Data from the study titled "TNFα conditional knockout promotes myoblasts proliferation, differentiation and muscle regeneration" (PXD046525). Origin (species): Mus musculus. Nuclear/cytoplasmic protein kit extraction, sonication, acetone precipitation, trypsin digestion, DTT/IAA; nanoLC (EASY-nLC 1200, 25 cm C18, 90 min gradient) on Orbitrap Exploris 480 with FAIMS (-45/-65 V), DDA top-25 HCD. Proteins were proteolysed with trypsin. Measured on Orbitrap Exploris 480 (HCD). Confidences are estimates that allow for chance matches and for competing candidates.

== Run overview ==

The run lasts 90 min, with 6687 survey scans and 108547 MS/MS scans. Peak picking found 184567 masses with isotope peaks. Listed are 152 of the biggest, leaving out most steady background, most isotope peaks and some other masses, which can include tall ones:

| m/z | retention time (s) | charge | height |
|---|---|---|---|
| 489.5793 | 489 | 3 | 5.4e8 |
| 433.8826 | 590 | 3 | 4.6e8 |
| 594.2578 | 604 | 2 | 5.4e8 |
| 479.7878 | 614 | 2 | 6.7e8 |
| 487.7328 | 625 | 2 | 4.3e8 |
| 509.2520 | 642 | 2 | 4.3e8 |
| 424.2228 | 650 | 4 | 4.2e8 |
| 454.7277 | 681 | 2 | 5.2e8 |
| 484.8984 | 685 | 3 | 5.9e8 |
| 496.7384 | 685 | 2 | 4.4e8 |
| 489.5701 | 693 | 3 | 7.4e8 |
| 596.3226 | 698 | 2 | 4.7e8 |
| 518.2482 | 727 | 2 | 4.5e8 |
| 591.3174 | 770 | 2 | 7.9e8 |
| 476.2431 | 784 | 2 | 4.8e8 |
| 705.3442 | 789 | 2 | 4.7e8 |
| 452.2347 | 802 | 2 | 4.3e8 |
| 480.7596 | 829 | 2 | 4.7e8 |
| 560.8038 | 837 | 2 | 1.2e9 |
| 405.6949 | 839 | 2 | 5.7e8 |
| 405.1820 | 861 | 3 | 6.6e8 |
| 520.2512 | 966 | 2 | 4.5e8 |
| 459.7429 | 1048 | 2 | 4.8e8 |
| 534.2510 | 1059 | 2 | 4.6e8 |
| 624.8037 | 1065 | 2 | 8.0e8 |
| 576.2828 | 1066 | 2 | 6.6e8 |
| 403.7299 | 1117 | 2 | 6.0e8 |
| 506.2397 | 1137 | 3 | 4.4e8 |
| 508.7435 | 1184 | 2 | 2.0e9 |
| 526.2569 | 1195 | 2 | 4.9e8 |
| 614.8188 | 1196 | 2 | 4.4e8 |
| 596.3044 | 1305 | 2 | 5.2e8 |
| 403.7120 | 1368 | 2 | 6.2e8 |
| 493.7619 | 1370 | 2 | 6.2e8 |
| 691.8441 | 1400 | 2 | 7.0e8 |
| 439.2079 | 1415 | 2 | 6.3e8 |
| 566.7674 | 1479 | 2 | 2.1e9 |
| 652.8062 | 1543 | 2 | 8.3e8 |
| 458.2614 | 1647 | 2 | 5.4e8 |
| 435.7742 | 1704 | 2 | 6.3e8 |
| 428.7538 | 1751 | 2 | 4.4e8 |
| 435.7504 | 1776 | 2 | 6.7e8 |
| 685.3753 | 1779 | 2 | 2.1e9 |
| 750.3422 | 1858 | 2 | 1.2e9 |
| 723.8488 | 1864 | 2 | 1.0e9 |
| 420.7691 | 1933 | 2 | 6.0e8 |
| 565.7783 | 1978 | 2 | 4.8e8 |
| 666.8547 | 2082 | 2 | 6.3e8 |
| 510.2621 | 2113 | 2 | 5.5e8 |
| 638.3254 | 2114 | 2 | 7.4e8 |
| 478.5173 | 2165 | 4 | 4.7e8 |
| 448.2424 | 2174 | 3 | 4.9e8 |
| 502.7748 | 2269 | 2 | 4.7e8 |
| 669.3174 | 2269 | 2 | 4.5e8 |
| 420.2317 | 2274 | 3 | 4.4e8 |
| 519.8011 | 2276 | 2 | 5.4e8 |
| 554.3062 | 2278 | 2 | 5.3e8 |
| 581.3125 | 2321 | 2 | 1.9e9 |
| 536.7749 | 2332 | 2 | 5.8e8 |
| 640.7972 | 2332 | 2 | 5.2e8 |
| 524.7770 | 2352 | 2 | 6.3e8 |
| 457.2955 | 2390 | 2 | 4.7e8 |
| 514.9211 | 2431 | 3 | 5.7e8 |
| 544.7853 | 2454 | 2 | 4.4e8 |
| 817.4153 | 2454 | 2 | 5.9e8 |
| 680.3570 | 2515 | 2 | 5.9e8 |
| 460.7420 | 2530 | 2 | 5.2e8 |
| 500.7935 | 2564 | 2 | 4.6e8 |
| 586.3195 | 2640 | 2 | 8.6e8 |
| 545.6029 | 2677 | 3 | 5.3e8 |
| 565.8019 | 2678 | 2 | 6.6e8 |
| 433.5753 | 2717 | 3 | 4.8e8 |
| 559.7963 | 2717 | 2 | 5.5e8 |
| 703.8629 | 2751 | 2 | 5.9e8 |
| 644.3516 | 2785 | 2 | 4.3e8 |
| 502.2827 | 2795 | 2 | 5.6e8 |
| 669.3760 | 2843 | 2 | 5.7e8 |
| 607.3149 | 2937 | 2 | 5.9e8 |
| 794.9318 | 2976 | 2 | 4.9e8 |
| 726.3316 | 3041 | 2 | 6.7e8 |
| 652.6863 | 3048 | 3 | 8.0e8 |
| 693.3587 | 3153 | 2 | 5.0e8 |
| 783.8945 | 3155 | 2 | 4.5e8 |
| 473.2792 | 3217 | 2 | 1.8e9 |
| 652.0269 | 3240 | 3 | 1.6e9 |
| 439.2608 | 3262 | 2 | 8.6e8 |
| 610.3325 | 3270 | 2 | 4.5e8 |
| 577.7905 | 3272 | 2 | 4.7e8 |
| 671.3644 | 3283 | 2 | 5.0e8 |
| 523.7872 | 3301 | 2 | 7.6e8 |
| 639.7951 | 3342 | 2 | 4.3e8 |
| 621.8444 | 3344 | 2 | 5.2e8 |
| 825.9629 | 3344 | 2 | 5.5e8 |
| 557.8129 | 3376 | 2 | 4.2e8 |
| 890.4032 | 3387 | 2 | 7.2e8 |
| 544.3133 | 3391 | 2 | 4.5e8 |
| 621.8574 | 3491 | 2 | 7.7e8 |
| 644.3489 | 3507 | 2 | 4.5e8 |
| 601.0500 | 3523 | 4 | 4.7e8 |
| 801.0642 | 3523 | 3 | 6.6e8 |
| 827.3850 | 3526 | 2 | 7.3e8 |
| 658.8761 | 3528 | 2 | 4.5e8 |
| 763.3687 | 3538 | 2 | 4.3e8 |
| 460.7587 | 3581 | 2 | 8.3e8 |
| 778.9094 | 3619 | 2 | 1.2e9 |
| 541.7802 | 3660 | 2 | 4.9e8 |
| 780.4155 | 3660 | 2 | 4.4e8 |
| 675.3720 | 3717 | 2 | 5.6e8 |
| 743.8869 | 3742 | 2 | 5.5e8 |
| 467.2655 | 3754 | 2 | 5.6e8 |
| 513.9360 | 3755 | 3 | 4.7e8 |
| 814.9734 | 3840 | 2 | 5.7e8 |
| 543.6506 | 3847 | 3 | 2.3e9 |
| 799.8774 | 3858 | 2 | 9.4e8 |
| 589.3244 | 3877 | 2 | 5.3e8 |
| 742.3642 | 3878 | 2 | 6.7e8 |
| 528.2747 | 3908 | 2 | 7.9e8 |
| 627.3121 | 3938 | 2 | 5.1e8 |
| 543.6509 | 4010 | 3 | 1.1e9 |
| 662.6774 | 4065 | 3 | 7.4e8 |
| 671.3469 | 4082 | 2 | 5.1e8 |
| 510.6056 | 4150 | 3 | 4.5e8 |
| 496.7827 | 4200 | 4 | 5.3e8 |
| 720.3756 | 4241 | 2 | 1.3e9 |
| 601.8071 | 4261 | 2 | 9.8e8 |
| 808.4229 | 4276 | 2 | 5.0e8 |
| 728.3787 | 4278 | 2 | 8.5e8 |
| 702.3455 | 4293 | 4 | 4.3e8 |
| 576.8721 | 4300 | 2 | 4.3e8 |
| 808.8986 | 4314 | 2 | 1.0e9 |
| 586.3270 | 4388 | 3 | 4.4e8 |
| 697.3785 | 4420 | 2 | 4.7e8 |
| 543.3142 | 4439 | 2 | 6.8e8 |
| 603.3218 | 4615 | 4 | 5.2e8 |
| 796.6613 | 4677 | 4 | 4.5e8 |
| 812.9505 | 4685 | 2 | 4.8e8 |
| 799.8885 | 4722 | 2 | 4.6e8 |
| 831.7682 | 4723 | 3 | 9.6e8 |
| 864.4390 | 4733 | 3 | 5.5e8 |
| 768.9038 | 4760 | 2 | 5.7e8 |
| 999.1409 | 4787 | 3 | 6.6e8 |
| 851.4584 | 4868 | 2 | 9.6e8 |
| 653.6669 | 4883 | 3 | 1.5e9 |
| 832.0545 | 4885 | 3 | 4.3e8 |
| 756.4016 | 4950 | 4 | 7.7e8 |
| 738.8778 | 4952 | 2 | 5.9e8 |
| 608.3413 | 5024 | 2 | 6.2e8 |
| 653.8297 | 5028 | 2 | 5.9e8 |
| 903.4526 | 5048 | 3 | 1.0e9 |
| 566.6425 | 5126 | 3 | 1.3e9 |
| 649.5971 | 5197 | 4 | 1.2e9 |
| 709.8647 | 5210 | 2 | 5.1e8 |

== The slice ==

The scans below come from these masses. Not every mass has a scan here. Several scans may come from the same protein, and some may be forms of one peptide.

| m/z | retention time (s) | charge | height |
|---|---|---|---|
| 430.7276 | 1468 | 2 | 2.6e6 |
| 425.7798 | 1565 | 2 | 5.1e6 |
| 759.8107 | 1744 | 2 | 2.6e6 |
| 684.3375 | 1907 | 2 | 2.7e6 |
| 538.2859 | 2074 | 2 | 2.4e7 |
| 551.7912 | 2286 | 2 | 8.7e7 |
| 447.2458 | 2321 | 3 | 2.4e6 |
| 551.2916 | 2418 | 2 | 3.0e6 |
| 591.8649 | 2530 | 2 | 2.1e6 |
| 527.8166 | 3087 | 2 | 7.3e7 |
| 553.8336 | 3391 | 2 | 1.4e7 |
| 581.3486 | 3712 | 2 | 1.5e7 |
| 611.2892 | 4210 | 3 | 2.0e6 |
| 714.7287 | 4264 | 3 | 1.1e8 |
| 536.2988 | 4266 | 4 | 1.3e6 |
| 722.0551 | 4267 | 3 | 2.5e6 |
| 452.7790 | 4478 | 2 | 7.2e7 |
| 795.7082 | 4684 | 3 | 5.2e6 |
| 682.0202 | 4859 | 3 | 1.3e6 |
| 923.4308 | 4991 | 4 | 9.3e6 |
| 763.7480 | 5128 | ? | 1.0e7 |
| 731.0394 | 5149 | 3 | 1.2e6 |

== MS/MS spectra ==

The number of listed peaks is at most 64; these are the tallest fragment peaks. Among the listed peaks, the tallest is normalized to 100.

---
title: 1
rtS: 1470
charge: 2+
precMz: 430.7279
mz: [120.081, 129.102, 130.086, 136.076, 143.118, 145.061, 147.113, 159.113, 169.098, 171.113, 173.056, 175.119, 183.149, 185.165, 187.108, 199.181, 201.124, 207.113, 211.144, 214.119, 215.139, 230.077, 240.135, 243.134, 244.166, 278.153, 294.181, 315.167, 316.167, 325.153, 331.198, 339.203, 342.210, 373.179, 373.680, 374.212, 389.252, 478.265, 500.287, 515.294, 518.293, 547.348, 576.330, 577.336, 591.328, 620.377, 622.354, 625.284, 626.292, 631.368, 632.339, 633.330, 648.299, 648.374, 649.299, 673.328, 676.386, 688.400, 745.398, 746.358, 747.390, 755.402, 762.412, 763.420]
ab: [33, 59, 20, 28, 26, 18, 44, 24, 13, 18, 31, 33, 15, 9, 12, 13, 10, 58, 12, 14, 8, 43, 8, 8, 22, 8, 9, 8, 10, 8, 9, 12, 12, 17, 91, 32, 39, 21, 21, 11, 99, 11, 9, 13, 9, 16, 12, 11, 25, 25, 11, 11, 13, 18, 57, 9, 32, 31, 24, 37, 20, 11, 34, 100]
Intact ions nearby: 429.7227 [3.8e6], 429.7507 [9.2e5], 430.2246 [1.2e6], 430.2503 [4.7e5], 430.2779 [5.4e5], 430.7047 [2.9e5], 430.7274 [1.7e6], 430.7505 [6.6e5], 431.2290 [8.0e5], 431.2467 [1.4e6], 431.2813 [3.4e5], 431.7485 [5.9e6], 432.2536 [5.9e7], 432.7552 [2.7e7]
Identified fragments: [(175.119, "y(1) +R"), (389.252, "y(3) +TL"), (518.293, "y(4) +E"), (688.400, "y(6) +GL"), (173.056, "b(2) +DG"), (230.077, "b(3) +G"), (500.287, "y(4)-18"), (325.153, "b(4)-18"), (145.061, "a(2)")]
Interpretation: DGGLETLR - 0.95
From: Electron transfer flavoprotein subunit beta (Etfb, Q9DCW4)

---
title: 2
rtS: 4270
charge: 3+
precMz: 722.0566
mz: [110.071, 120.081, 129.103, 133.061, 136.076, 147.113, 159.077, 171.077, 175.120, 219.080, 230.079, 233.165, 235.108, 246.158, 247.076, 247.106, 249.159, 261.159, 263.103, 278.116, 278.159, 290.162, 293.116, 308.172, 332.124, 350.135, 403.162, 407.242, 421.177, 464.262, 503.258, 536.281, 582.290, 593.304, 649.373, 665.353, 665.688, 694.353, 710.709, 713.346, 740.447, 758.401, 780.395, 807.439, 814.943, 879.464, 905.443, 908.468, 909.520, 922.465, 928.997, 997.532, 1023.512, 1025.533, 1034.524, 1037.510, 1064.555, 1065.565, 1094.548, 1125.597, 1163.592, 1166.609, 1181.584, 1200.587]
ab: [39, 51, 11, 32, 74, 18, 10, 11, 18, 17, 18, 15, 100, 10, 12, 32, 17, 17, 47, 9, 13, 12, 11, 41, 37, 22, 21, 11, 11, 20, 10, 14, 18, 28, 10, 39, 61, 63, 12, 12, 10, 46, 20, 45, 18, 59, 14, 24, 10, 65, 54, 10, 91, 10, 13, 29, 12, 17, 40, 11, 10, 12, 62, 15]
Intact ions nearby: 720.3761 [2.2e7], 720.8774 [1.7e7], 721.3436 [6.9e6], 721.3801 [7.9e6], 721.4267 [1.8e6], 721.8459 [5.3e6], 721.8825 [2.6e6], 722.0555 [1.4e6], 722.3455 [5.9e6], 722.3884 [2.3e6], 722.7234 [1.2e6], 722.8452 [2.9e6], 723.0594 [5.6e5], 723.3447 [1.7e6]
Identified fragments: [(175.120, "y(1) +R"), (246.158, "y(2) +A"), (740.447, "y(7)"), (758.401, "y(15)(2+)"), (814.943, "y(16)(2+) +I"), (879.464, "y(17)(2+) +E"), (928.997, "y(18)(2+) +V"), (997.532, "y(19)(2+) +H"), (665.353, "y(19)(3+)"), (308.172, "b(3) +GIH"), (407.242, "b(4) +V"), (536.281, "b(5) +E"), (649.373, "b(6) +I"), (290.162, "b(3)-18"), (110.071, "imm. H"), (665.688, "y(19)(3+) M+1")]
Interpretation: GIHVEIPGAQAESLGPLQVAR + a sodium ion in place of a proton (+21.982 Da) (site open) - 0.40 or none of these - 0.60
From: Electron transfer flavoprotein subunit beta (Etfb, Q9DCW4), if the peptide is right

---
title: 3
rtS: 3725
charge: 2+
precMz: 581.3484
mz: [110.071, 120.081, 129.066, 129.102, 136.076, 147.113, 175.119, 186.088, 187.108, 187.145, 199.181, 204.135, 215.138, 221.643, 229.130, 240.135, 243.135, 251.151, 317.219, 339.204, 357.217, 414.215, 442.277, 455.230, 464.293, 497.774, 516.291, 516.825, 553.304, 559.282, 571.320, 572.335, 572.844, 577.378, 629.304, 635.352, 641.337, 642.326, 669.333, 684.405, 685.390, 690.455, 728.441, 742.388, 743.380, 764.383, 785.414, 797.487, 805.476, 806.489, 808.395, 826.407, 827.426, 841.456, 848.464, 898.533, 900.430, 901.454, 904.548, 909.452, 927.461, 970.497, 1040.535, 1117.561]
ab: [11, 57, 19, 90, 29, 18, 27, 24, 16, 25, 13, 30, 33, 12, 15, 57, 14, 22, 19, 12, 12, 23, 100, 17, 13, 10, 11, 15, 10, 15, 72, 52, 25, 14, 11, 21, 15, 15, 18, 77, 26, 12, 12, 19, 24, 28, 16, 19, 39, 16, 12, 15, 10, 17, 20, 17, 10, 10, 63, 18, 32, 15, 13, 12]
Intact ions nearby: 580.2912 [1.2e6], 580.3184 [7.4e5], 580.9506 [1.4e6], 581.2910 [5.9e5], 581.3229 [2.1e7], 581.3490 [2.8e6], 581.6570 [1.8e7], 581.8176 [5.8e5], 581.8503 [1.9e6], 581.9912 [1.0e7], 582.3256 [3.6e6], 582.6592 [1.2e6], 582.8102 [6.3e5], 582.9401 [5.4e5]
Identified fragments: [(147.113, "y(1) +K"), (204.135, "y(2) +G"), (317.219, "y(3) +L"), (464.293, "y(4) +F"), (577.378, "y(5) +L"), (690.455, "y(6) +L"), (805.476, "y(7) +D"), (904.548, "y(8) +V"), (516.825, "y(9)(2+) +K"), (357.217, "b(3) +EKV"), (129.102, "y(1)-18"), (187.108, "y(2)-17"), (240.135, "b(2)-18"), (339.204, "b(3)-18"), (572.335, "parent-18(2+)"), (572.844, "parent-17(2+)"), (120.081, "imm. F")]
Interpretation: EKVDLLFLGK - 0.99
From: Electron transfer flavoprotein subunit beta (Etfb, Q9DCW4)
Likely interfering peptide: IHYLDTTTLIEPVAR, 3+, precursor 581.32. Ions: y(1) 175.119, b(2) 251.151, b(3) 414.215, y(4) 442.277, y(5) 571.320, b(5) 642.326, y(6) 684.405, y(7) 797.487, y(8) 898.533

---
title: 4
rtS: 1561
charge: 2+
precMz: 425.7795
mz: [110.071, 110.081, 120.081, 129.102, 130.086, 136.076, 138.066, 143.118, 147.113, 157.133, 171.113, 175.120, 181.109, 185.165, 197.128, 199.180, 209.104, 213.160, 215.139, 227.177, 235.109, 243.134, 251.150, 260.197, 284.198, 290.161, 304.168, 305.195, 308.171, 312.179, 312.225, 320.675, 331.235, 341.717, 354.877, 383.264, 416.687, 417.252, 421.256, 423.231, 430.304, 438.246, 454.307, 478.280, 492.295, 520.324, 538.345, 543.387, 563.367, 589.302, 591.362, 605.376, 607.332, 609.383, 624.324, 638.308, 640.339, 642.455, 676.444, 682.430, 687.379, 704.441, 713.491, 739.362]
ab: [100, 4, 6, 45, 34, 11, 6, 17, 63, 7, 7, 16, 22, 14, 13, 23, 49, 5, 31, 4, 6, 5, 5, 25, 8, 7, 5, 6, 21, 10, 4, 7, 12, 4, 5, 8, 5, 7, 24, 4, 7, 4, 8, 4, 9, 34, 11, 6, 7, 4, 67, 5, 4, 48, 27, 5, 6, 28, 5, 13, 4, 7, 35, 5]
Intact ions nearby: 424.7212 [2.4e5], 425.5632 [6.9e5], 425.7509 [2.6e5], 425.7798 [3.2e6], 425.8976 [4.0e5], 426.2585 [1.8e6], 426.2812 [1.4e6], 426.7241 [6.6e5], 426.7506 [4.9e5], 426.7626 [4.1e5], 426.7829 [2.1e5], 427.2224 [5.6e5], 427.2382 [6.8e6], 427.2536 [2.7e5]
Identified fragments: [(147.113, "y(1) +K"), (260.197, "y(2) +L"), (331.235, "y(3) +A"), (430.304, "y(4) +V"), (543.387, "y(5) +L"), (642.455, "y(6) +V"), (713.491, "y(7) +A"), (209.104, "b(2) +HA"), (308.171, "b(3) +V"), (421.256, "b(4) +L"), (520.324, "b(5) +V"), (591.362, "b(6) +A"), (704.441, "b(7) +L"), (129.102, "y(1)-18"), (130.086, "y(1)-17"), (290.161, "b(3)-18"), (181.109, "a(2)"), (563.367, "a(6)"), (143.118, "internal AV-28"), (171.113, "internal AV"), (185.165, "internal VL-28"), (213.160, "internal VL"), (284.198, "internal AVL"), (383.264, "internal AVLV"), (110.071, "imm. H")]
Interpretation: HAVLVALK - 0.99
From: Proteasome subunit alpha type-1 (Psma1, Q9R1P4)

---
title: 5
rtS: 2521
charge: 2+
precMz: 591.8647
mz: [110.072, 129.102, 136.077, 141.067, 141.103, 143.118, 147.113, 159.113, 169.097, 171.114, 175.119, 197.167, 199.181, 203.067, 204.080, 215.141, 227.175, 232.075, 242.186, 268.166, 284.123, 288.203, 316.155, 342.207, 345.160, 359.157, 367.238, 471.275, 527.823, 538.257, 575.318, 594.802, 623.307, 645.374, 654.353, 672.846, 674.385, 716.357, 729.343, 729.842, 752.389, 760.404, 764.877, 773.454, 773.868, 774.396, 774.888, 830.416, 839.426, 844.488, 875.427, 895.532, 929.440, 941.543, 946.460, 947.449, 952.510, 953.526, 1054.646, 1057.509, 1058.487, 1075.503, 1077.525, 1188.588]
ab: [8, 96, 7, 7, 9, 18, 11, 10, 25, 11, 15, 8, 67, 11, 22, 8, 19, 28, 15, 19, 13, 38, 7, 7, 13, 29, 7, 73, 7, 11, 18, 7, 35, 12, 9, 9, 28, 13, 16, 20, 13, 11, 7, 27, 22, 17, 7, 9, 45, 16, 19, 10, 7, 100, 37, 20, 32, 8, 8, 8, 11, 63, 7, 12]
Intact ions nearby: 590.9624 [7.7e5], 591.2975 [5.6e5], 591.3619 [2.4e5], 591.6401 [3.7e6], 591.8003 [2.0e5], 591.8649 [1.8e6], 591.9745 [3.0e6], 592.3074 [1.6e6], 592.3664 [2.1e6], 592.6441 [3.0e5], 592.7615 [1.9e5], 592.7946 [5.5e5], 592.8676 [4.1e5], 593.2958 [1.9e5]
Identified fragments: [(175.119, "y(1) +R"), (288.203, "y(2) +L"), (575.318, "y(5) +TAD"), (674.385, "y(6) +V"), (773.454, "y(7) +V"), (844.488, "y(8) +A"), (941.543, "y(9) +P"), (471.275, "y(9)(2+)"), (527.823, "y(10)(2+) +L"), (242.186, "b(2) +KL"), (895.532, "b(9)"), (268.166, "internal PAV"), (367.238, "internal PAVV")]
Interpretation: KLPAVVTADLR - 0.99
From: Electron transfer flavoprotein subunit beta (Etfb, Q9DCW4)

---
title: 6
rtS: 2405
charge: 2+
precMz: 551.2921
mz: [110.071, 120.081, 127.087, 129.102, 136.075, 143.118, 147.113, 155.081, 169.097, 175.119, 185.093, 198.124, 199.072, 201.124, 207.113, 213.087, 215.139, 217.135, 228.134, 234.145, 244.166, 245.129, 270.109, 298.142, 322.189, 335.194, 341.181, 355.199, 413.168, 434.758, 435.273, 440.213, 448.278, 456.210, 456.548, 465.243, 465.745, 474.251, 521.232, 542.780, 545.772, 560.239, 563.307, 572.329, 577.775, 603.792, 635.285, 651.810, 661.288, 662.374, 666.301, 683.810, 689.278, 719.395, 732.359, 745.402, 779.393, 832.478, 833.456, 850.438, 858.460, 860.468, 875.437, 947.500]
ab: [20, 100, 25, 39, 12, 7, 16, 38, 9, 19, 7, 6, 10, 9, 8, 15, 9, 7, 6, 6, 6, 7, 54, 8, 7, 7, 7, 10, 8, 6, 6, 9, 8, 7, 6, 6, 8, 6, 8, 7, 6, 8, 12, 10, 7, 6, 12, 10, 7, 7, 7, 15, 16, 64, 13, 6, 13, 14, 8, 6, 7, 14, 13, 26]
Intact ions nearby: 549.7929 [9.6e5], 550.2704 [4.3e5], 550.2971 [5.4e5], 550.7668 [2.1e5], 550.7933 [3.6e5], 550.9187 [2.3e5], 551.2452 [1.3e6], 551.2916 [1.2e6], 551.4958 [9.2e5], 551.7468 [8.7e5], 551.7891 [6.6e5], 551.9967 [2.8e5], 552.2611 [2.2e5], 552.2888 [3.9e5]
Identified fragments: [(147.113, "y(1) +K"), (234.145, "y(2) +S"), (335.194, "y(3) +T"), (448.278, "y(4) +L"), (563.307, "y(5) +D"), (662.374, "y(6) +V"), (719.395, "y(7) +G"), (832.478, "y(8) +L"), (947.500, "y(9) +D"), (474.251, "y(9)(2+)"), (155.081, "b(2) +(+26.02)-AG"), (270.109, "b(3) +D"), (440.213, "b(5) +LG"), (129.102, "y(1)-18"), (465.745, "y(9)-17(2+)"), (850.438, "b(9)-18"), (127.087, "a(2)"), (542.780, "parent-17(2+)")]
Interpretation: (+26.02)-AGDLGVDLTSK - 0.85 or none of these - 0.15
From: Electron transfer flavoprotein subunit beta (Etfb, Q9DCW4)

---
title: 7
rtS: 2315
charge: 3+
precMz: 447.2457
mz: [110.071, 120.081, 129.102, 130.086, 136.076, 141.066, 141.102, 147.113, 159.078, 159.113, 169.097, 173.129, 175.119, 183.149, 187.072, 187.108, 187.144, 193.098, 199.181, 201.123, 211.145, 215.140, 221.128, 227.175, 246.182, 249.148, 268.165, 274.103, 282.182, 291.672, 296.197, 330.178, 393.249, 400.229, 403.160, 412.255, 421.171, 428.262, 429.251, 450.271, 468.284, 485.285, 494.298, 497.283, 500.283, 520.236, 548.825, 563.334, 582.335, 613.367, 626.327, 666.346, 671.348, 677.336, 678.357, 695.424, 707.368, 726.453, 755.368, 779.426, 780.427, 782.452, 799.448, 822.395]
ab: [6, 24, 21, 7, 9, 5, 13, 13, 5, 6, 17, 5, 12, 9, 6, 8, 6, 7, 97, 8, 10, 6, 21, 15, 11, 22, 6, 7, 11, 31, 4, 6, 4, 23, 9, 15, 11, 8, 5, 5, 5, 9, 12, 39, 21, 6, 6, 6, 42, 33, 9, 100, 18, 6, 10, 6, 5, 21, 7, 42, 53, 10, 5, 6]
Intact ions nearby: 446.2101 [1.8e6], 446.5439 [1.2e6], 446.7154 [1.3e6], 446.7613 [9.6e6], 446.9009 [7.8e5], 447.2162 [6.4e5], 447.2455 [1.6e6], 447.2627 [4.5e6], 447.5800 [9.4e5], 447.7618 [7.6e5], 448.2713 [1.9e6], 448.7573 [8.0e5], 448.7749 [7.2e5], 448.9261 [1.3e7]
Identified fragments: [(175.119, "y(1) +R"), (400.229, "y(3) +PQ"), (497.283, "y(4) +P"), (249.148, "y(4)(2+)"), (626.327, "y(5) +E"), (755.368, "y(6) +E"), (187.108, "b(2) +VS"), (169.097, "b(2)-18"), (268.165, "b(3)-18"), (468.284, "b(5)-18"), (159.113, "a(2)")]
Interpretation: VSVISVEEPPQR - 0.99
From: Electron transfer flavoprotein subunit beta (Etfb, Q9DCW4)

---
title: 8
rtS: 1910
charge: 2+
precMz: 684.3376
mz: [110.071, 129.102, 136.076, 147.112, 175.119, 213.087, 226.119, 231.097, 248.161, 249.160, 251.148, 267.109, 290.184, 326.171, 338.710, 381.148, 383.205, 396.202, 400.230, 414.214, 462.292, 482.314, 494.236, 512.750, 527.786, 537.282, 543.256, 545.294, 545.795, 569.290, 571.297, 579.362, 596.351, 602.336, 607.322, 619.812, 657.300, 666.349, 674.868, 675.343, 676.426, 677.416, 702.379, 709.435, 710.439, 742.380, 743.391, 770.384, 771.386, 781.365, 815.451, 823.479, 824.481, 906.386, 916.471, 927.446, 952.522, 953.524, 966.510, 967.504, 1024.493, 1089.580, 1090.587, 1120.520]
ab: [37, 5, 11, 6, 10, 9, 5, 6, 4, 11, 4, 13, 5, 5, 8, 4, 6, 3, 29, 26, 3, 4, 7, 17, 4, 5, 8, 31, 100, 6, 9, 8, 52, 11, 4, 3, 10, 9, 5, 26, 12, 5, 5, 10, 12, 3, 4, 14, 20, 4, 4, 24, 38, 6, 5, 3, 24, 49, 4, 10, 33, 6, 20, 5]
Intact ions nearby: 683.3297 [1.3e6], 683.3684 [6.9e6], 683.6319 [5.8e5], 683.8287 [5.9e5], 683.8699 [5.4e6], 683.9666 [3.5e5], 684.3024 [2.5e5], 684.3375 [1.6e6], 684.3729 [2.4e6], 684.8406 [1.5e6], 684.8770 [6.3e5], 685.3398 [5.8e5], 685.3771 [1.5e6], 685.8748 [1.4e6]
Identified fragments: [(147.112, "y(1) +K"), (248.161, "y(2) +T"), (462.292, "y(4) +LT"), (927.446, "y(8)"), (1024.493, "y(9) +P"), (512.750, "y(9)(2+)"), (569.290, "y(10)(2+) +L"), (619.812, "y(11)(2+) +T"), (231.097, "b(2) +ET"), (906.386, "b(8)"), (1120.520, "b(10) +LT"), (129.102, "y(1)-18"), (213.087, "b(2)-18"), (326.171, "b(3)-18"), (675.343, "parent-18(2+)")]
Interpretation: ETLPAEQDLTTK plus a sodium ion in place of a proton (+21.982 Da), site not determined - 0.90
From: Proteasome subunit alpha type-1 (Psma1, Q9R1P4)

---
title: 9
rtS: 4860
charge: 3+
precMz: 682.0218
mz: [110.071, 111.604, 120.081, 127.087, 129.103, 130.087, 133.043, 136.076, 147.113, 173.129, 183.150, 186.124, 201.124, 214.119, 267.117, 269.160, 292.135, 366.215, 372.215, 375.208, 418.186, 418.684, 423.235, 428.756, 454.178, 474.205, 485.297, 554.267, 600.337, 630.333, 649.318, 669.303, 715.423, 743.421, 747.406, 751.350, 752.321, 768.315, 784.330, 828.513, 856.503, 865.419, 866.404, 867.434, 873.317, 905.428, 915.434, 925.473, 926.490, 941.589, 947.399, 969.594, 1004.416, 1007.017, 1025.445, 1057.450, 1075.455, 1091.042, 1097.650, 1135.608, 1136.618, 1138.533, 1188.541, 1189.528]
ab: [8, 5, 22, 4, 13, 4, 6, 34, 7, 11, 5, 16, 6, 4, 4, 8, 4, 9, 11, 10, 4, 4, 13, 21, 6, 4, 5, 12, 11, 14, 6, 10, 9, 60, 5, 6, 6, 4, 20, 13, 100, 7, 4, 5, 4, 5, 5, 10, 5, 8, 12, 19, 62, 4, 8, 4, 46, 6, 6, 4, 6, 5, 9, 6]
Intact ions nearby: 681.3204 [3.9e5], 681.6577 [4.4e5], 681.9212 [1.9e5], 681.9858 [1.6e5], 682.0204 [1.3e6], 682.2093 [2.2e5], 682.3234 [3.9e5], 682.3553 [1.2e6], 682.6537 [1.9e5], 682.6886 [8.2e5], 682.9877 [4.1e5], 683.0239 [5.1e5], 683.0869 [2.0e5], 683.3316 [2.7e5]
Identified fragments: [(269.160, "y(2) +HI"), (366.215, "y(3) +P"), (423.235, "y(4) +G"), (669.303, "y(6) +DM"), (784.330, "y(7) +D"), (947.399, "y(8) +Y"), (474.205, "y(8)(2+)"), (1004.416, "y(9) +G"), (1075.455, "y(10) +A"), (1188.541, "y(11) +I"), (630.333, "b(6)"), (743.421, "b(7) +L"), (372.215, "b(7)(2+)"), (856.503, "b(8) +L"), (428.756, "b(8)(2+)"), (969.594, "b(9) +I"), (485.297, "b(9)(2+)"), (1097.650, "b(11) +AG"), (1057.450, "y(10)-18"), (715.423, "a(7)"), (828.513, "a(8)"), (941.589, "a(9)"), (214.119, "internal GVG"), (110.071, "imm. H"), (136.076, "imm. Y")]
Interpretation: RPYGVGLLIAGYDDMGPHI - 0.90
From: Proteasome subunit alpha type-1 (Psma1, Q9R1P4)

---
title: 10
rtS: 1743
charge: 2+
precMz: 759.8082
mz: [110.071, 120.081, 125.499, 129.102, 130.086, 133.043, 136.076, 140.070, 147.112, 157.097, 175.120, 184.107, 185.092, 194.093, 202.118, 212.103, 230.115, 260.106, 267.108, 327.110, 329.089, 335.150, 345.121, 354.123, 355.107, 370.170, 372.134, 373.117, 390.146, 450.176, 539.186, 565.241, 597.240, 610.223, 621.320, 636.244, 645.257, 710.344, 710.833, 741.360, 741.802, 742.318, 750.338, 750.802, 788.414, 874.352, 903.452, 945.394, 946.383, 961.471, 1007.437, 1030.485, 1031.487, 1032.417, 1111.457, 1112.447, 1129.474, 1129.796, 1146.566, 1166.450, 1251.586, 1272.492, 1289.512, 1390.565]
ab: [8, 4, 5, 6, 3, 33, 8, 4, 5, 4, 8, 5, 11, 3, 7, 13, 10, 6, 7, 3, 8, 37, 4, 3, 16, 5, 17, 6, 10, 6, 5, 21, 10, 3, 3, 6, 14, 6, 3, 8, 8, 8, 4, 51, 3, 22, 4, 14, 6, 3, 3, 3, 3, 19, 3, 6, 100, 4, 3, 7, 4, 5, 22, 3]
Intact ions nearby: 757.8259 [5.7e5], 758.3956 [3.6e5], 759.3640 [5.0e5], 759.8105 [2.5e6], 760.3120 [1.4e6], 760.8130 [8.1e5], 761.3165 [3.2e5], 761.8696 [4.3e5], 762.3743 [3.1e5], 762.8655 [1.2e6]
Identified fragments: [(175.120, "y(1) +R"), (335.150, "y(2) +C(+57.02)"), (450.176, "y(3) +D"), (597.240, "y(4) +F"), (874.352, "y(6) +NY"), (945.394, "y(7) +A"), (1032.417, "y(8) +S"), (1129.474, "y(9) +P"), (565.241, "y(9)(2+)"), (1289.512, "y(10) +C(+57.02)"), (1390.565, "y(11) +T"), (230.115, "b(2) +QT"), (390.146, "b(3) +C(+57.02)"), (645.257, "b(6) +PSA"), (1111.457, "y(9)-18"), (1112.447, "y(9)-17"), (1272.492, "y(10)-17"), (636.244, "y(10)-18(2+)"), (212.103, "b(2)-18"), (372.134, "b(3)-18"), (373.117, "b(3)-17"), (1166.450, "b(10)-18"), (202.118, "a(2)"), (750.802, "parent-18(2+)"), (157.097, "internal PS-28"), (185.092, "internal PS"), (327.110, "internal C(+57.02)PS-18"), (345.121, "internal C(+57.02)PS"), (370.170, "internal PSAN"), (120.081, "imm. F"), (133.043, "imm. C(cam)"), (136.076, "imm. Y")]
Interpretation: QTC(+57.02)PSANYFDC(+57.02)R - 0.99
From: Proteasome subunit alpha type-1 (Psma1, Q9R1P4)

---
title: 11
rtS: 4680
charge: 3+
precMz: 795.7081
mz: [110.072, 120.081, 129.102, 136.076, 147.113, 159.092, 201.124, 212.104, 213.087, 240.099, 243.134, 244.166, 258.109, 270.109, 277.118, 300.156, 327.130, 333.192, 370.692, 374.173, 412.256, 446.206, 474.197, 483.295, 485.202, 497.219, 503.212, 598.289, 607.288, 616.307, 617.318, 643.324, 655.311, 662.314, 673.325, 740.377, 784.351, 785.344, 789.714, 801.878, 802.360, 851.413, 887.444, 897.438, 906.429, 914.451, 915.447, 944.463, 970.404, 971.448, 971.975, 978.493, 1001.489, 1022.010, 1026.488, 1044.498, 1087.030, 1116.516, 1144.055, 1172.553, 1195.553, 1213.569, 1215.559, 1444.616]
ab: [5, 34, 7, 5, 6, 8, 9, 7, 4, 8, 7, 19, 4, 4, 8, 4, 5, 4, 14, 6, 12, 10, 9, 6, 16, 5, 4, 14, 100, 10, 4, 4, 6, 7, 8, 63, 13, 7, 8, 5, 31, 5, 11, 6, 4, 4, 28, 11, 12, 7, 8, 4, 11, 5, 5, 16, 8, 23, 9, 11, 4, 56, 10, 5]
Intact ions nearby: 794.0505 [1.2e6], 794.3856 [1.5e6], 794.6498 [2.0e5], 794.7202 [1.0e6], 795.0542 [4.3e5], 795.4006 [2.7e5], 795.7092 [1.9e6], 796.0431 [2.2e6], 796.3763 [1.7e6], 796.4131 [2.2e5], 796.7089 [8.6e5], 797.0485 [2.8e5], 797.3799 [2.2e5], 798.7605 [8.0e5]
Identified fragments: [(147.113, "y(1) +K"), (244.166, "y(2) +P"), (412.256, "y(4) +PA"), (483.295, "y(5) +A"), (643.324, "y(6) +C(+57.02)"), (740.377, "y(7) +P"), (370.692, "y(7)(2+)"), (887.444, "y(8) +F"), (944.463, "y(9) +G"), (1001.489, "y(10) +G"), (1116.516, "y(11) +N(+0.98)"), (1213.569, "y(12) +P"), (607.288, "y(12)(2+)"), (374.173, "b(3) +EPF"), (503.212, "b(4) +E"), (616.307, "b(5) +L"), (673.325, "b(6) +G"), (802.360, "b(7) +E"), (915.447, "b(8) +L"), (1044.498, "b(9) +E"), (1172.553, "b(10) +Q"), (129.102, "y(1)-18"), (485.202, "b(4)-18"), (598.289, "b(5)-18"), (655.311, "b(6)-18"), (784.351, "b(7)-18"), (897.438, "b(8)-18"), (1026.488, "b(9)-18"), (789.714, "parent-18(3+)"), (213.087, "internal PN(+0.98)"), (240.099, "internal EQ-18"), (243.134, "internal EL"), (258.109, "internal EQ"), (270.109, "internal PN(+0.98)G"), (277.118, "internal FE"), (300.156, "internal ELG"), (327.130, "internal PN(+0.98)GG"), (474.197, "internal PN(+0.98)GGF"), (497.219, "internal PC(+57.02)APA"), (120.081, "imm. F")]
Interpretation: EPFELGELEQPN(+0.98)GGFPC(+57.02)APAPK - 0.99
From: Endophilin-A2 (Sh3gl1, Q62419)

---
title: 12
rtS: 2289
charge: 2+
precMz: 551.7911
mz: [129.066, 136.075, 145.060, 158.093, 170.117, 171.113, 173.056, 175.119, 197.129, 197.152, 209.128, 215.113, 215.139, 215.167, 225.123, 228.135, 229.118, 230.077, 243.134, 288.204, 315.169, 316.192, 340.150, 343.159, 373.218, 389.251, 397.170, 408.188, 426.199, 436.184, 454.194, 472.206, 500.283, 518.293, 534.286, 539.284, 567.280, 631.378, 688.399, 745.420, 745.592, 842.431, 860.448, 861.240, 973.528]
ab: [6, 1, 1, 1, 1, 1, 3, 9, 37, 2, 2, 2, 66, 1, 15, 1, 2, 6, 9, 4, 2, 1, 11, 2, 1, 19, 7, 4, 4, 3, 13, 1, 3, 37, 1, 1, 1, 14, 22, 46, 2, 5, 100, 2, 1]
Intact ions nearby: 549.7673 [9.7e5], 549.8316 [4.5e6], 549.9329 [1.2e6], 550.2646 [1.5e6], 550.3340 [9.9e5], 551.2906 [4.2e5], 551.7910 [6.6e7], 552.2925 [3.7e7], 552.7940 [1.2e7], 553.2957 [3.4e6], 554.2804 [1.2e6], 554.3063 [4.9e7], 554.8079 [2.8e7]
Compared with scan 1, the neutral mass is about 242.13 Da heavier. Shared peaks include that scan's y(1), y(3), y(4) and y(6). Shifted by that mass: that scan's b(3) to 472.206 (b(5) here).
Identified fragments: [(175.119, "y(1) +R"), (288.204, "y(2) +L"), (389.251, "y(3) +T"), (518.293, "y(4) +E"), (631.378, "y(5) +L"), (316.192, "y(5)(2+)"), (688.399, "y(6) +G"), (745.420, "y(7) +G"), (373.218, "y(7)(2+)"), (860.448, "y(8) +D"), (973.528, "y(9) +I"), (243.134, "b(2) +EI"), (472.206, "b(5) +DGG"), (158.093, "y(1)-17"), (500.283, "y(4)-18"), (842.431, "y(8)-18"), (225.123, "b(2)-18"), (340.150, "b(3)-18"), (397.170, "b(4)-18"), (454.194, "b(5)-18"), (567.280, "b(6)-18"), (215.139, "a(2)"), (145.060, "internal DG-28"), (171.113, "internal GL"), (173.056, "internal DG"), (228.135, "internal GGL"), (229.118, "internal ID"), (230.077, "internal DGG"), (343.159, "internal IDGG")]
Interpretation: EIDGGLETLR - 0.99
From: Electron transfer flavoprotein subunit beta (Etfb, Q9DCW4)

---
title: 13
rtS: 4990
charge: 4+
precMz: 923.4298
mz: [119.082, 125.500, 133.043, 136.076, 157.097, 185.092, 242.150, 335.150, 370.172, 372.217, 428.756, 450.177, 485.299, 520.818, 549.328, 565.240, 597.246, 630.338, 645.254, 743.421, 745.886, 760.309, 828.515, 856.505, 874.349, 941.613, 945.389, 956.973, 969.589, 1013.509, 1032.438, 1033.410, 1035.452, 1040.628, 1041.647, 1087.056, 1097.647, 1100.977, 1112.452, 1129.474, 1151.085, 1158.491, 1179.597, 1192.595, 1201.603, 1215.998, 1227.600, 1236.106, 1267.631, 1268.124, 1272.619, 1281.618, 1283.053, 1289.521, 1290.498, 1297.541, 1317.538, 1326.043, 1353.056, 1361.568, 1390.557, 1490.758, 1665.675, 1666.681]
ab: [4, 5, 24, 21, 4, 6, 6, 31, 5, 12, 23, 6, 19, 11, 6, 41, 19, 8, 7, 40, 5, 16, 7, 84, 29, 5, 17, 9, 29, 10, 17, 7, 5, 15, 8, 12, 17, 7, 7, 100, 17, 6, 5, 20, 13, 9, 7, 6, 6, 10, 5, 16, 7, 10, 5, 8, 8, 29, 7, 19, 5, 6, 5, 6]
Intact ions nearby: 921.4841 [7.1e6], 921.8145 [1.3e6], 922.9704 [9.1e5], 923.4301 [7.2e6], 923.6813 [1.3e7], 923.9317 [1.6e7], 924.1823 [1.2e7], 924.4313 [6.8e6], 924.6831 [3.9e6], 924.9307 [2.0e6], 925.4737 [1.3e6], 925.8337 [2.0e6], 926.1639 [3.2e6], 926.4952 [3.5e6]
Against scan 9, this peptide measures about 1646.65 Da heavier. Shared peaks include that scan's b(6), b(7), b(7)(2+), b(8), b(8)(2+), b(9), b(9)(2+) and b(11). Moved by the same mass, divided by the ion's charge: that scan's y(8)(2+) to 1297.541 (y(21)(2+) here).
Identified fragments: [(335.150, "y(2) +C(+57.02)R"), (450.177, "y(3) +D"), (597.246, "y(4) +F"), (760.309, "y(5) +Y"), (874.349, "y(6) +N"), (945.389, "y(7) +A"), (1129.474, "y(9) +PS"), (565.240, "y(9)(2+)"), (645.254, "y(10)(2+) +C(+57.02)"), (1390.557, "y(11) +T"), (1665.675, "y(13) +FQ"), (1035.452, "y(17)(2+)"), (1100.977, "y(18)(2+) +M"), (1158.491, "y(19)(2+) +D"), (1215.998, "y(20)(2+) +D"), (1297.541, "y(21)(2+) +Y"), (1326.043, "y(22)(2+) +G"), (1361.568, "y(23)(2+) +A"), (630.338, "b(6)"), (743.421, "b(7) +L"), (372.217, "b(7)(2+)"), (856.505, "b(8) +L"), (428.756, "b(8)(2+)"), (969.589, "b(9) +I"), (485.299, "b(9)(2+)"), (1040.628, "b(10) +A"), (520.818, "b(10)(2+)"), (1097.647, "b(11) +G"), (549.328, "b(11)(2+)"), (1490.758, "b(14) +YDD"), (745.886, "b(14)(2+)"), (956.973, "b(18)(2+)"), (1013.509, "b(19)(2+) +I"), (1087.056, "b(20)(2+) +F"), (1151.085, "b(21)(2+) +Q"), (1201.603, "b(22)(2+) +T"), (1281.618, "b(23)(2+) +C(+57.02)"), (1112.452, "y(9)-17"), (1317.538, "y(22)-17(2+)"), (1353.056, "y(23)-17(2+)"), (1192.595, "b(22)-18(2+)"), (1272.619, "b(23)-18(2+)"), (828.515, "a(8)"), (157.097, "internal GV"), (185.092, "internal PS"), (242.150, "internal IAG"), (370.172, "internal PSAN"), (133.043, "imm. C(cam)"), (136.076, "imm. Y"), (1666.681, "y(13) M+1")]
Interpretation: RPYGVGLLIAGYDDMGPHIFQTC(+57.02)PSANYFDC(+57.02)R - 0.99
From: Proteasome subunit alpha type-1 (Psma1, Q9R1P4)

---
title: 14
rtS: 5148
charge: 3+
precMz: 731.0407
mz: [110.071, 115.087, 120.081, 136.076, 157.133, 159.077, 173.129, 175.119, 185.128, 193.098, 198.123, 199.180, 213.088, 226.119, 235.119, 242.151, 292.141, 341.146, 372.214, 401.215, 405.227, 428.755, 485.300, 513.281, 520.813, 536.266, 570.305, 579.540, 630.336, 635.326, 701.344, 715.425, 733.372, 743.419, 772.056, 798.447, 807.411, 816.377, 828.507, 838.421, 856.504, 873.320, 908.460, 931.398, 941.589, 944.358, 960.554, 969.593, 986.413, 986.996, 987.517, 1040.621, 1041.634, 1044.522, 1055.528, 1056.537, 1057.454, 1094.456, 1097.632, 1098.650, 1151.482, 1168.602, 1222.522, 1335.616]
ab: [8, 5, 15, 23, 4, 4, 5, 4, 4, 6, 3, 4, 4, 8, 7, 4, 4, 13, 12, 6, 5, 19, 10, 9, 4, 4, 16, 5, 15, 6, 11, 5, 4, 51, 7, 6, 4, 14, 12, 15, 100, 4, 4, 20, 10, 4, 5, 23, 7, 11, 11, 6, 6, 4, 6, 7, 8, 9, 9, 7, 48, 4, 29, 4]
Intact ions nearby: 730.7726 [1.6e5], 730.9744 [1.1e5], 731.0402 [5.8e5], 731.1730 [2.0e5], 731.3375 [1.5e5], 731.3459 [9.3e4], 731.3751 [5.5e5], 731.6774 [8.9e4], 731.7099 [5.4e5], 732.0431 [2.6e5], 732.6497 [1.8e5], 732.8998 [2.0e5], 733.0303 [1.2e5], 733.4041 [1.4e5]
Compared with scan 9, this peptide measures about 147.06 Da heavier. Recurring here: that scan's b(6), b(7), b(7)(2+), b(8), b(8)(2+), b(9), b(9)(2+) and b(11). Shifted by that mass: that scan's y(3) to 513.281 (y(4) here), y(4) to 570.305 (y(5) here), y(6) to 816.377 (y(7) here), y(7) to 931.398 (y(8) here), y(8) to 1094.456 (y(9) here).
Identified fragments: [(513.281, "y(4)"), (570.305, "y(5) +G"), (701.344, "y(6) +M"), (816.377, "y(7) +D"), (931.398, "y(8) +D"), (1094.456, "y(9) +Y"), (1151.482, "y(10) +G"), (1222.522, "y(11) +A"), (1335.616, "y(12) +I"), (630.336, "b(6)"), (743.419, "b(7) +L"), (372.214, "b(7)(2+)"), (856.504, "b(8) +L"), (428.755, "b(8)(2+)"), (969.593, "b(9) +I"), (485.300, "b(9)(2+)"), (1040.621, "b(10) +A"), (520.813, "b(10)(2+)"), (1097.632, "b(11) +G"), (715.425, "a(7)"), (828.507, "a(8)"), (941.589, "a(9)"), (157.133, "internal IA-28"), (185.128, "internal IA"), (235.119, "internal PH"), (242.151, "internal IAG"), (292.141, "internal GPH"), (405.227, "internal GPHI"), (110.071, "imm. H"), (120.081, "imm. F"), (136.076, "imm. Y")]
Interpretation: RPYGVGLLIAGYDDMGPHIF - 0.99
From: Proteasome subunit alpha type-1 (Psma1, Q9R1P4)

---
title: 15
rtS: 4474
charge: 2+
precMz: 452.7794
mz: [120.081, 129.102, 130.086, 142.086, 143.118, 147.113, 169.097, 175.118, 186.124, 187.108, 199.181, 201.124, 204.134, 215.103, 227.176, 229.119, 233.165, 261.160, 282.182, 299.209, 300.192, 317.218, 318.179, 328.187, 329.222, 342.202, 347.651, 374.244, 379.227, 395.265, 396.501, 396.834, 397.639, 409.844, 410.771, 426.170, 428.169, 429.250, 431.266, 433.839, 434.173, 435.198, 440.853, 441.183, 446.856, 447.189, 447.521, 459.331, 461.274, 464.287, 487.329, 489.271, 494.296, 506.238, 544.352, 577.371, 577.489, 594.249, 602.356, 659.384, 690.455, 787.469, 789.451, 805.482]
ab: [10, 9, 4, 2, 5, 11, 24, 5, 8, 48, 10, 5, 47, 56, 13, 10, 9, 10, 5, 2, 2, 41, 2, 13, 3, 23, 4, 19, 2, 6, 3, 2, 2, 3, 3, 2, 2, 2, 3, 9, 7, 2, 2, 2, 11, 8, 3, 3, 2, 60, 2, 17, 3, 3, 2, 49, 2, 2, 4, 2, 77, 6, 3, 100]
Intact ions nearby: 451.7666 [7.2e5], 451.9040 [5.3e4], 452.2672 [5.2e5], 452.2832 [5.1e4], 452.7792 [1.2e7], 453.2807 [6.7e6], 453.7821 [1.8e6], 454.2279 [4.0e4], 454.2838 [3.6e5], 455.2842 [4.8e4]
Compared with scan 3, this peptide measures about 257.14 Da lighter. Shared peaks include that scan's y(1), y(2), y(3), y(4), y(5), y(6) and y(7).
Identified fragments: [(147.113, "y(1) +K"), (204.134, "y(2) +G"), (317.218, "y(3) +L"), (464.287, "y(4) +F"), (577.371, "y(5) +L"), (690.455, "y(6) +L"), (805.482, "y(7) +D"), (215.103, "b(2) +VD"), (328.187, "b(3) +L"), (129.102, "y(1)-18"), (130.086, "y(1)-17"), (186.124, "y(2)-18"), (299.209, "y(3)-18"), (787.469, "y(7)-18"), (187.108, "a(2)"), (300.192, "a(3)"), (199.181, "internal LL-28"), (201.124, "internal DL-28"), (227.176, "internal LL"), (229.119, "internal DL"), (233.165, "internal LF-28"), (261.160, "internal LF"), (318.179, "internal FLG"), (342.202, "internal DLL"), (374.244, "internal LLF"), (431.266, "internal LFLG"), (487.329, "internal LLFL"), (489.271, "internal DLLF"), (120.081, "imm. F")]
Interpretation: VDLLFLGK - 0.99
From: Electron transfer flavoprotein subunit beta (Etfb, Q9DCW4)

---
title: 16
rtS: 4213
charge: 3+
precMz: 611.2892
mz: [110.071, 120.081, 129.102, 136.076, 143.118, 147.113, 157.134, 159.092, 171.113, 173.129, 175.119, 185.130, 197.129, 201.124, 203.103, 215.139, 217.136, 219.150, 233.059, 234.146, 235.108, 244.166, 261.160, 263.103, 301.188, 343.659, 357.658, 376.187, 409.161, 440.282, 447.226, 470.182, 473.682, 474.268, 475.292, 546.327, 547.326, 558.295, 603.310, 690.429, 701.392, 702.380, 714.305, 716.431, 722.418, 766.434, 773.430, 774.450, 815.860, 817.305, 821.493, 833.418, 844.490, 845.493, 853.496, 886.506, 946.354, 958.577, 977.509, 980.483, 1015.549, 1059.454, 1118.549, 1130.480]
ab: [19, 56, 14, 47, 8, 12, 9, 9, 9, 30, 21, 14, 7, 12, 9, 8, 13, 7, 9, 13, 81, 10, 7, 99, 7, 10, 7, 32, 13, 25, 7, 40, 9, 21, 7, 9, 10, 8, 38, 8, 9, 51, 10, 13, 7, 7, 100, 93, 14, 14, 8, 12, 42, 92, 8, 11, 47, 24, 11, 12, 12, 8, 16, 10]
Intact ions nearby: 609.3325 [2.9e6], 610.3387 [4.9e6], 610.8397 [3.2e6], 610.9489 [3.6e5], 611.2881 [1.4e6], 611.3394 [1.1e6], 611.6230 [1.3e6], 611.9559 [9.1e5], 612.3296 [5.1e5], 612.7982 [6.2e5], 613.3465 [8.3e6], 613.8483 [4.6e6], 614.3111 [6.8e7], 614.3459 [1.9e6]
Identified fragments: [(175.119, "y(1) +R"), (474.268, "y(4) +EAV"), (603.310, "y(5) +E"), (702.380, "y(6) +V"), (773.430, "y(7) +A"), (886.506, "y(8) +I"), (1015.549, "y(9) +E"), (1118.549, "y(10) +C"), (470.182, "b(4)"), (714.305, "b(6) +PF"), (357.658, "b(6)(2+)"), (817.305, "b(7) +C"), (409.161, "b(7)(2+)"), (946.354, "b(8) +E"), (473.682, "b(8)(2+)"), (1059.454, "b(9) +I"), (1130.480, "b(10) +A"), (110.071, "imm. H"), (120.081, "imm. F")]
Interpretation: HSMNPFCEIAVEEAVR - 0.99
From: Electron transfer flavoprotein subunit beta (Etfb, Q9DCW4)

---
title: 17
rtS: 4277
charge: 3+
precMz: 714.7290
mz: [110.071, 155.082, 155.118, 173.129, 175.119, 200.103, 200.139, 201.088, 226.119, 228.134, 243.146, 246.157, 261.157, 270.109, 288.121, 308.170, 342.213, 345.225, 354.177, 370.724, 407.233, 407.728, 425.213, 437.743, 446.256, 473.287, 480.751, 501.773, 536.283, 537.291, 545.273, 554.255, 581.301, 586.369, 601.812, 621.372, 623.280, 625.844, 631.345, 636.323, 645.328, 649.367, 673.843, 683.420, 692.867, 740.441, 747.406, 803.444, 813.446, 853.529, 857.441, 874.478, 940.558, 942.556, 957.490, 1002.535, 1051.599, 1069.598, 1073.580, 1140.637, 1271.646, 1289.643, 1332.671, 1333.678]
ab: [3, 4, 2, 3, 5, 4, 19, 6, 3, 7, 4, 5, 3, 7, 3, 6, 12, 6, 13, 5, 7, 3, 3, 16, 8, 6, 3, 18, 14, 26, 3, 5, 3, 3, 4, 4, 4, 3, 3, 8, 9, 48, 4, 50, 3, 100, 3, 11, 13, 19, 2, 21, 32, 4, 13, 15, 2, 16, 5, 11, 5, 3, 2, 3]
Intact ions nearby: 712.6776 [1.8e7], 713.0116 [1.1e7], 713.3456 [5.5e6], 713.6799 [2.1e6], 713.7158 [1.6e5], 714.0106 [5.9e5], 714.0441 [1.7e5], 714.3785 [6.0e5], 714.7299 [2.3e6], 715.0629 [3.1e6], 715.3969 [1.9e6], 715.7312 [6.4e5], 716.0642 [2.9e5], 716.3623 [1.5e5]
Identified fragments: [(175.119, "y(1) +R"), (246.157, "y(2) +A"), (345.225, "y(3) +V"), (473.287, "y(4) +Q"), (586.369, "y(5) +L"), (683.420, "y(6) +P"), (342.213, "y(6)(2+)"), (740.441, "y(7) +G"), (370.724, "y(7)(2+)"), (853.529, "y(8) +L"), (940.558, "y(9) +S"), (1069.598, "y(10) +E"), (1140.637, "y(11) +A"), (747.406, "y(15)(2+)"), (308.170, "b(3) +GIH"), (536.283, "b(5) +VE"), (649.367, "b(6) +I"), (803.444, "b(8) +PG"), (874.478, "b(9) +A"), (437.743, "b(9)(2+)"), (1002.535, "b(10) +Q"), (501.773, "b(10)(2+)"), (1073.580, "b(11) +A"), (537.291, "b(11)(2+)"), (601.812, "b(12)(2+) +E"), (1289.643, "b(13) +S"), (645.328, "b(13)(2+)"), (1051.599, "y(10)-18"), (625.844, "y(12)-18(2+)"), (1271.646, "b(13)-18"), (636.323, "b(13)-18(2+)"), (692.867, "b(14)-18(2+)"), (621.372, "a(6)"), (155.082, "internal PG"), (200.103, "internal AQ"), (200.139, "internal QV-28"), (201.088, "internal AE"), (226.119, "internal PGA"), (228.134, "internal QV"), (270.109, "internal AES-18"), (288.121, "internal AES"), (354.177, "internal PGAQ"), (425.213, "internal PGAQA"), (554.255, "internal PGAQAE"), (110.071, "imm. H")]
Interpretation: GIHVEIPGAQAESLGPLQVAR - 0.99
From: Electron transfer flavoprotein subunit beta (Etfb, Q9DCW4)

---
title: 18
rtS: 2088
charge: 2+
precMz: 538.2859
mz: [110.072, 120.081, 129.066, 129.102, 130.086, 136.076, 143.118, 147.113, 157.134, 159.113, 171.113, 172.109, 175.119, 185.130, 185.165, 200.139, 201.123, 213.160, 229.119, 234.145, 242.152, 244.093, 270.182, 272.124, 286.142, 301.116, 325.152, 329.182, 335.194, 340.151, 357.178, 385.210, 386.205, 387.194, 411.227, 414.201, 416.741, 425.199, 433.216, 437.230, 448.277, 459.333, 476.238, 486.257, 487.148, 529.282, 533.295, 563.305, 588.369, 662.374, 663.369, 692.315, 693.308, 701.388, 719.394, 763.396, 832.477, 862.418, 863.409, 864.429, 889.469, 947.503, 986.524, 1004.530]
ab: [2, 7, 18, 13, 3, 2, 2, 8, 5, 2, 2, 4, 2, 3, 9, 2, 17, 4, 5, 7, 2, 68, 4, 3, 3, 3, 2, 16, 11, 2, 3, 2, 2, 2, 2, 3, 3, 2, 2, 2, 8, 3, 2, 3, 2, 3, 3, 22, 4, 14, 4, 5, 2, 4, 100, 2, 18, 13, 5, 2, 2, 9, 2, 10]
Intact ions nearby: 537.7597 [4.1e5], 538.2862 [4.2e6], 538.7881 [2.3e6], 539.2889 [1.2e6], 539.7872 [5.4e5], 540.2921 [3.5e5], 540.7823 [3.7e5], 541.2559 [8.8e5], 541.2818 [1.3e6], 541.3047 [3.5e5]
Relative to scan 6, the neutral mass is about 26.01 Da lighter. The peaks in common include scan 6's y(2), y(3), y(4), y(5), y(6), y(7), y(8) and y(9). Moved by the same mass: scan 6's b(2) to 129.066, b(3) to 244.093, b(5) to 414.201.
Identified fragments: [(147.113, "y(1) +K"), (234.145, "y(2) +S"), (335.194, "y(3) +T"), (448.277, "y(4) +L"), (563.305, "y(5) +D"), (662.374, "y(6) +V"), (719.394, "y(7) +G"), (832.477, "y(8) +L"), (416.741, "y(8)(2+)"), (947.503, "y(9) +D"), (1004.530, "y(10) +G"), (129.066, "b(2) +AG"), (244.093, "b(3) +D"), (357.178, "b(4) +L"), (414.201, "b(5) +G"), (129.102, "y(1)-18"), (130.086, "y(1)-17"), (701.388, "y(7)-18"), (986.524, "y(10)-18"), (329.182, "a(4)"), (386.205, "a(5)"), (529.282, "parent-18(2+)"), (143.118, "internal LG-28"), (171.113, "internal LG"), (201.123, "internal DL-28"), (229.119, "internal DL"), (270.182, "internal LGV"), (272.124, "internal GVD"), (286.142, "internal GDL"), (385.210, "internal DLGV")]
Interpretation: AGDLGVDLTSK - 0.99
From: Electron transfer flavoprotein subunit beta (Etfb, Q9DCW4)

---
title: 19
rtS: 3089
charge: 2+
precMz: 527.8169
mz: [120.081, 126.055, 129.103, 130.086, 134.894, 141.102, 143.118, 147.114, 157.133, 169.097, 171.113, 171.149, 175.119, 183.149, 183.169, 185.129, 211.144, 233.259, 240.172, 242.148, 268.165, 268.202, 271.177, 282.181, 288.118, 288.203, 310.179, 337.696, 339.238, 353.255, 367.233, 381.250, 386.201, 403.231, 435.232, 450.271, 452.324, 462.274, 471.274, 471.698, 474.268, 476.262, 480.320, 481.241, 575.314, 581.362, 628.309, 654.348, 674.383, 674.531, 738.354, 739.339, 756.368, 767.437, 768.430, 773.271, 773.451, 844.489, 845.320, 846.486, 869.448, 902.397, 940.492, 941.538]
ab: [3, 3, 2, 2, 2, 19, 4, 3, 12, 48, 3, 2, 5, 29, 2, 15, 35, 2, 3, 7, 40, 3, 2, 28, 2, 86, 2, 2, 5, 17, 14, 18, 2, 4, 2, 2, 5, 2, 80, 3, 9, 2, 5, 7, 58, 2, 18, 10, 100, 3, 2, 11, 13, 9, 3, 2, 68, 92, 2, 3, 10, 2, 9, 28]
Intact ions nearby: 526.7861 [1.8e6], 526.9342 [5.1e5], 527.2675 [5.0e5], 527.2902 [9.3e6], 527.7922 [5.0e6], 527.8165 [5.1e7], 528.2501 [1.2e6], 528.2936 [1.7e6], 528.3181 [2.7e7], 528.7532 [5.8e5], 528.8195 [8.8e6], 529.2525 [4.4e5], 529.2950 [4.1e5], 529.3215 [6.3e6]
Compared with scan 5, this peptide measures about 128.10 Da lighter. Recurring here: scan 5's y(1), y(2), y(5), y(6), y(7), y(8), y(9) and y(9)(2+). Shifted by that mass: scan 5's b(9) to 767.437 (b(8) here).
Identified fragments: [(175.119, "y(1) +R"), (288.203, "y(2) +L"), (403.231, "y(3) +D"), (474.268, "y(4) +A"), (575.314, "y(5) +T"), (674.383, "y(6) +V"), (337.696, "y(6)(2+)"), (773.451, "y(7) +V"), (844.489, "y(8) +A"), (941.538, "y(9) +P"), (471.274, "y(9)(2+)"), (211.144, "b(2) +LP"), (282.181, "b(3) +A"), (381.250, "b(4) +V"), (480.320, "b(5) +V"), (581.362, "b(6) +T"), (767.437, "b(8) +AD"), (271.177, "y(2)-17"), (386.201, "y(3)-17"), (183.149, "a(2)"), (353.255, "a(4)"), (452.324, "a(5)"), (141.102, "internal PA-28"), (143.118, "internal AV-28"), (169.097, "internal PA"), (171.113, "internal AV"), (268.165, "internal PAV"), (288.118, "internal TAD"), (367.233, "internal PAVV")]
Interpretation: LPAVVTADLR - 0.99
From: Electron transfer flavoprotein subunit beta (Etfb, Q9DCW4)
Likely interfering peptide: LAIQFGNYK, 2+, precursor 527.29. Ions: y(1) 147.114, b(2) 185.129, y(4) 481.241, y(5) 628.309, y(6) 756.368, y(7) 869.448, y(8) 940.492

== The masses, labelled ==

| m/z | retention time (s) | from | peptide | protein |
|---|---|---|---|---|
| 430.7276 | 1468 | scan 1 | DGGLETLR | Etfb |
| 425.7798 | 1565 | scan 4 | HAVLVALK | Psma1 |
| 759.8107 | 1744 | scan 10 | QTC(+57.02)PSANYFDC(+57.02)R | Psma1 |
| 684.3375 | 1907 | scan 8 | ETLPAEQDLTTK and a sodium ion in place of a proton (+21.982 Da), position not fixed by the fragments | Psma1 |
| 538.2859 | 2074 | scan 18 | AGDLGVDLTSK | Etfb |
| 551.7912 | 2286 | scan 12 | EIDGGLETLR | Etfb |
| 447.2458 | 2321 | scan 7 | VSVISVEEPPQR | Etfb |
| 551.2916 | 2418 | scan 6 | (+26.02)-AGDLGVDLTSK | Etfb |
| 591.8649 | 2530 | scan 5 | KLPAVVTADLR | Etfb |
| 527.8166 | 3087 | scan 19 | LPAVVTADLR | Etfb |
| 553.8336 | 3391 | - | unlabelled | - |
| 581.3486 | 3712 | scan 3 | EKVDLLFLGK | Etfb |
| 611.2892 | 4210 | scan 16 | HSMNPFCEIAVEEAVR | Etfb |
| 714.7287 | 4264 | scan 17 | GIHVEIPGAQAESLGPLQVAR | Etfb |
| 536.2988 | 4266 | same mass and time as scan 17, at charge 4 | GIHVEIPGAQAESLGPLQVAR | Etfb |
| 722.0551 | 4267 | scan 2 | GIHVEIPGAQAESLGPLQVAR plus a sodium ion in place of a proton (+21.982 Da), site not determined (only a guess) | Etfb, if the peptide is right |
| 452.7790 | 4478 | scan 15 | VDLLFLGK | Etfb |
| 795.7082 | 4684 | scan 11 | EPFELGELEQPN(+0.98)GGFPC(+57.02)APAPK | Sh3gl1 |
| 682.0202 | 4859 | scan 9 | RPYGVGLLIAGYDDMGPHI | Psma1 |
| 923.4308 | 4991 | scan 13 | RPYGVGLLIAGYDDMGPHIFQTC(+57.02)PSANYFDC(+57.02)R | Psma1 |
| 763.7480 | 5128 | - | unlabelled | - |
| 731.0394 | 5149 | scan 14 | RPYGVGLLIAGYDDMGPHIF | Psma1 |

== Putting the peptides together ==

- Scans 1, 3, 5, 6, 7, 12, 15, 16, 17, 18 and 19: 10 peptides of Electron transfer flavoprotein subunit beta (Etfb, Q9DCW4). These scans cover residues 36-51, 86-106, 115-124, 165-174, 176-186 and 211-233 of its 255 residues. Scan 2 may belong here too.
- Scans 4, 8, 9, 10, 13 and 14: 6 peptides of Proteasome subunit alpha type-1 (Psma1, Q9R1P4). These scans cover residues 43-50, 126-157 and 197-208 of its 263 residues.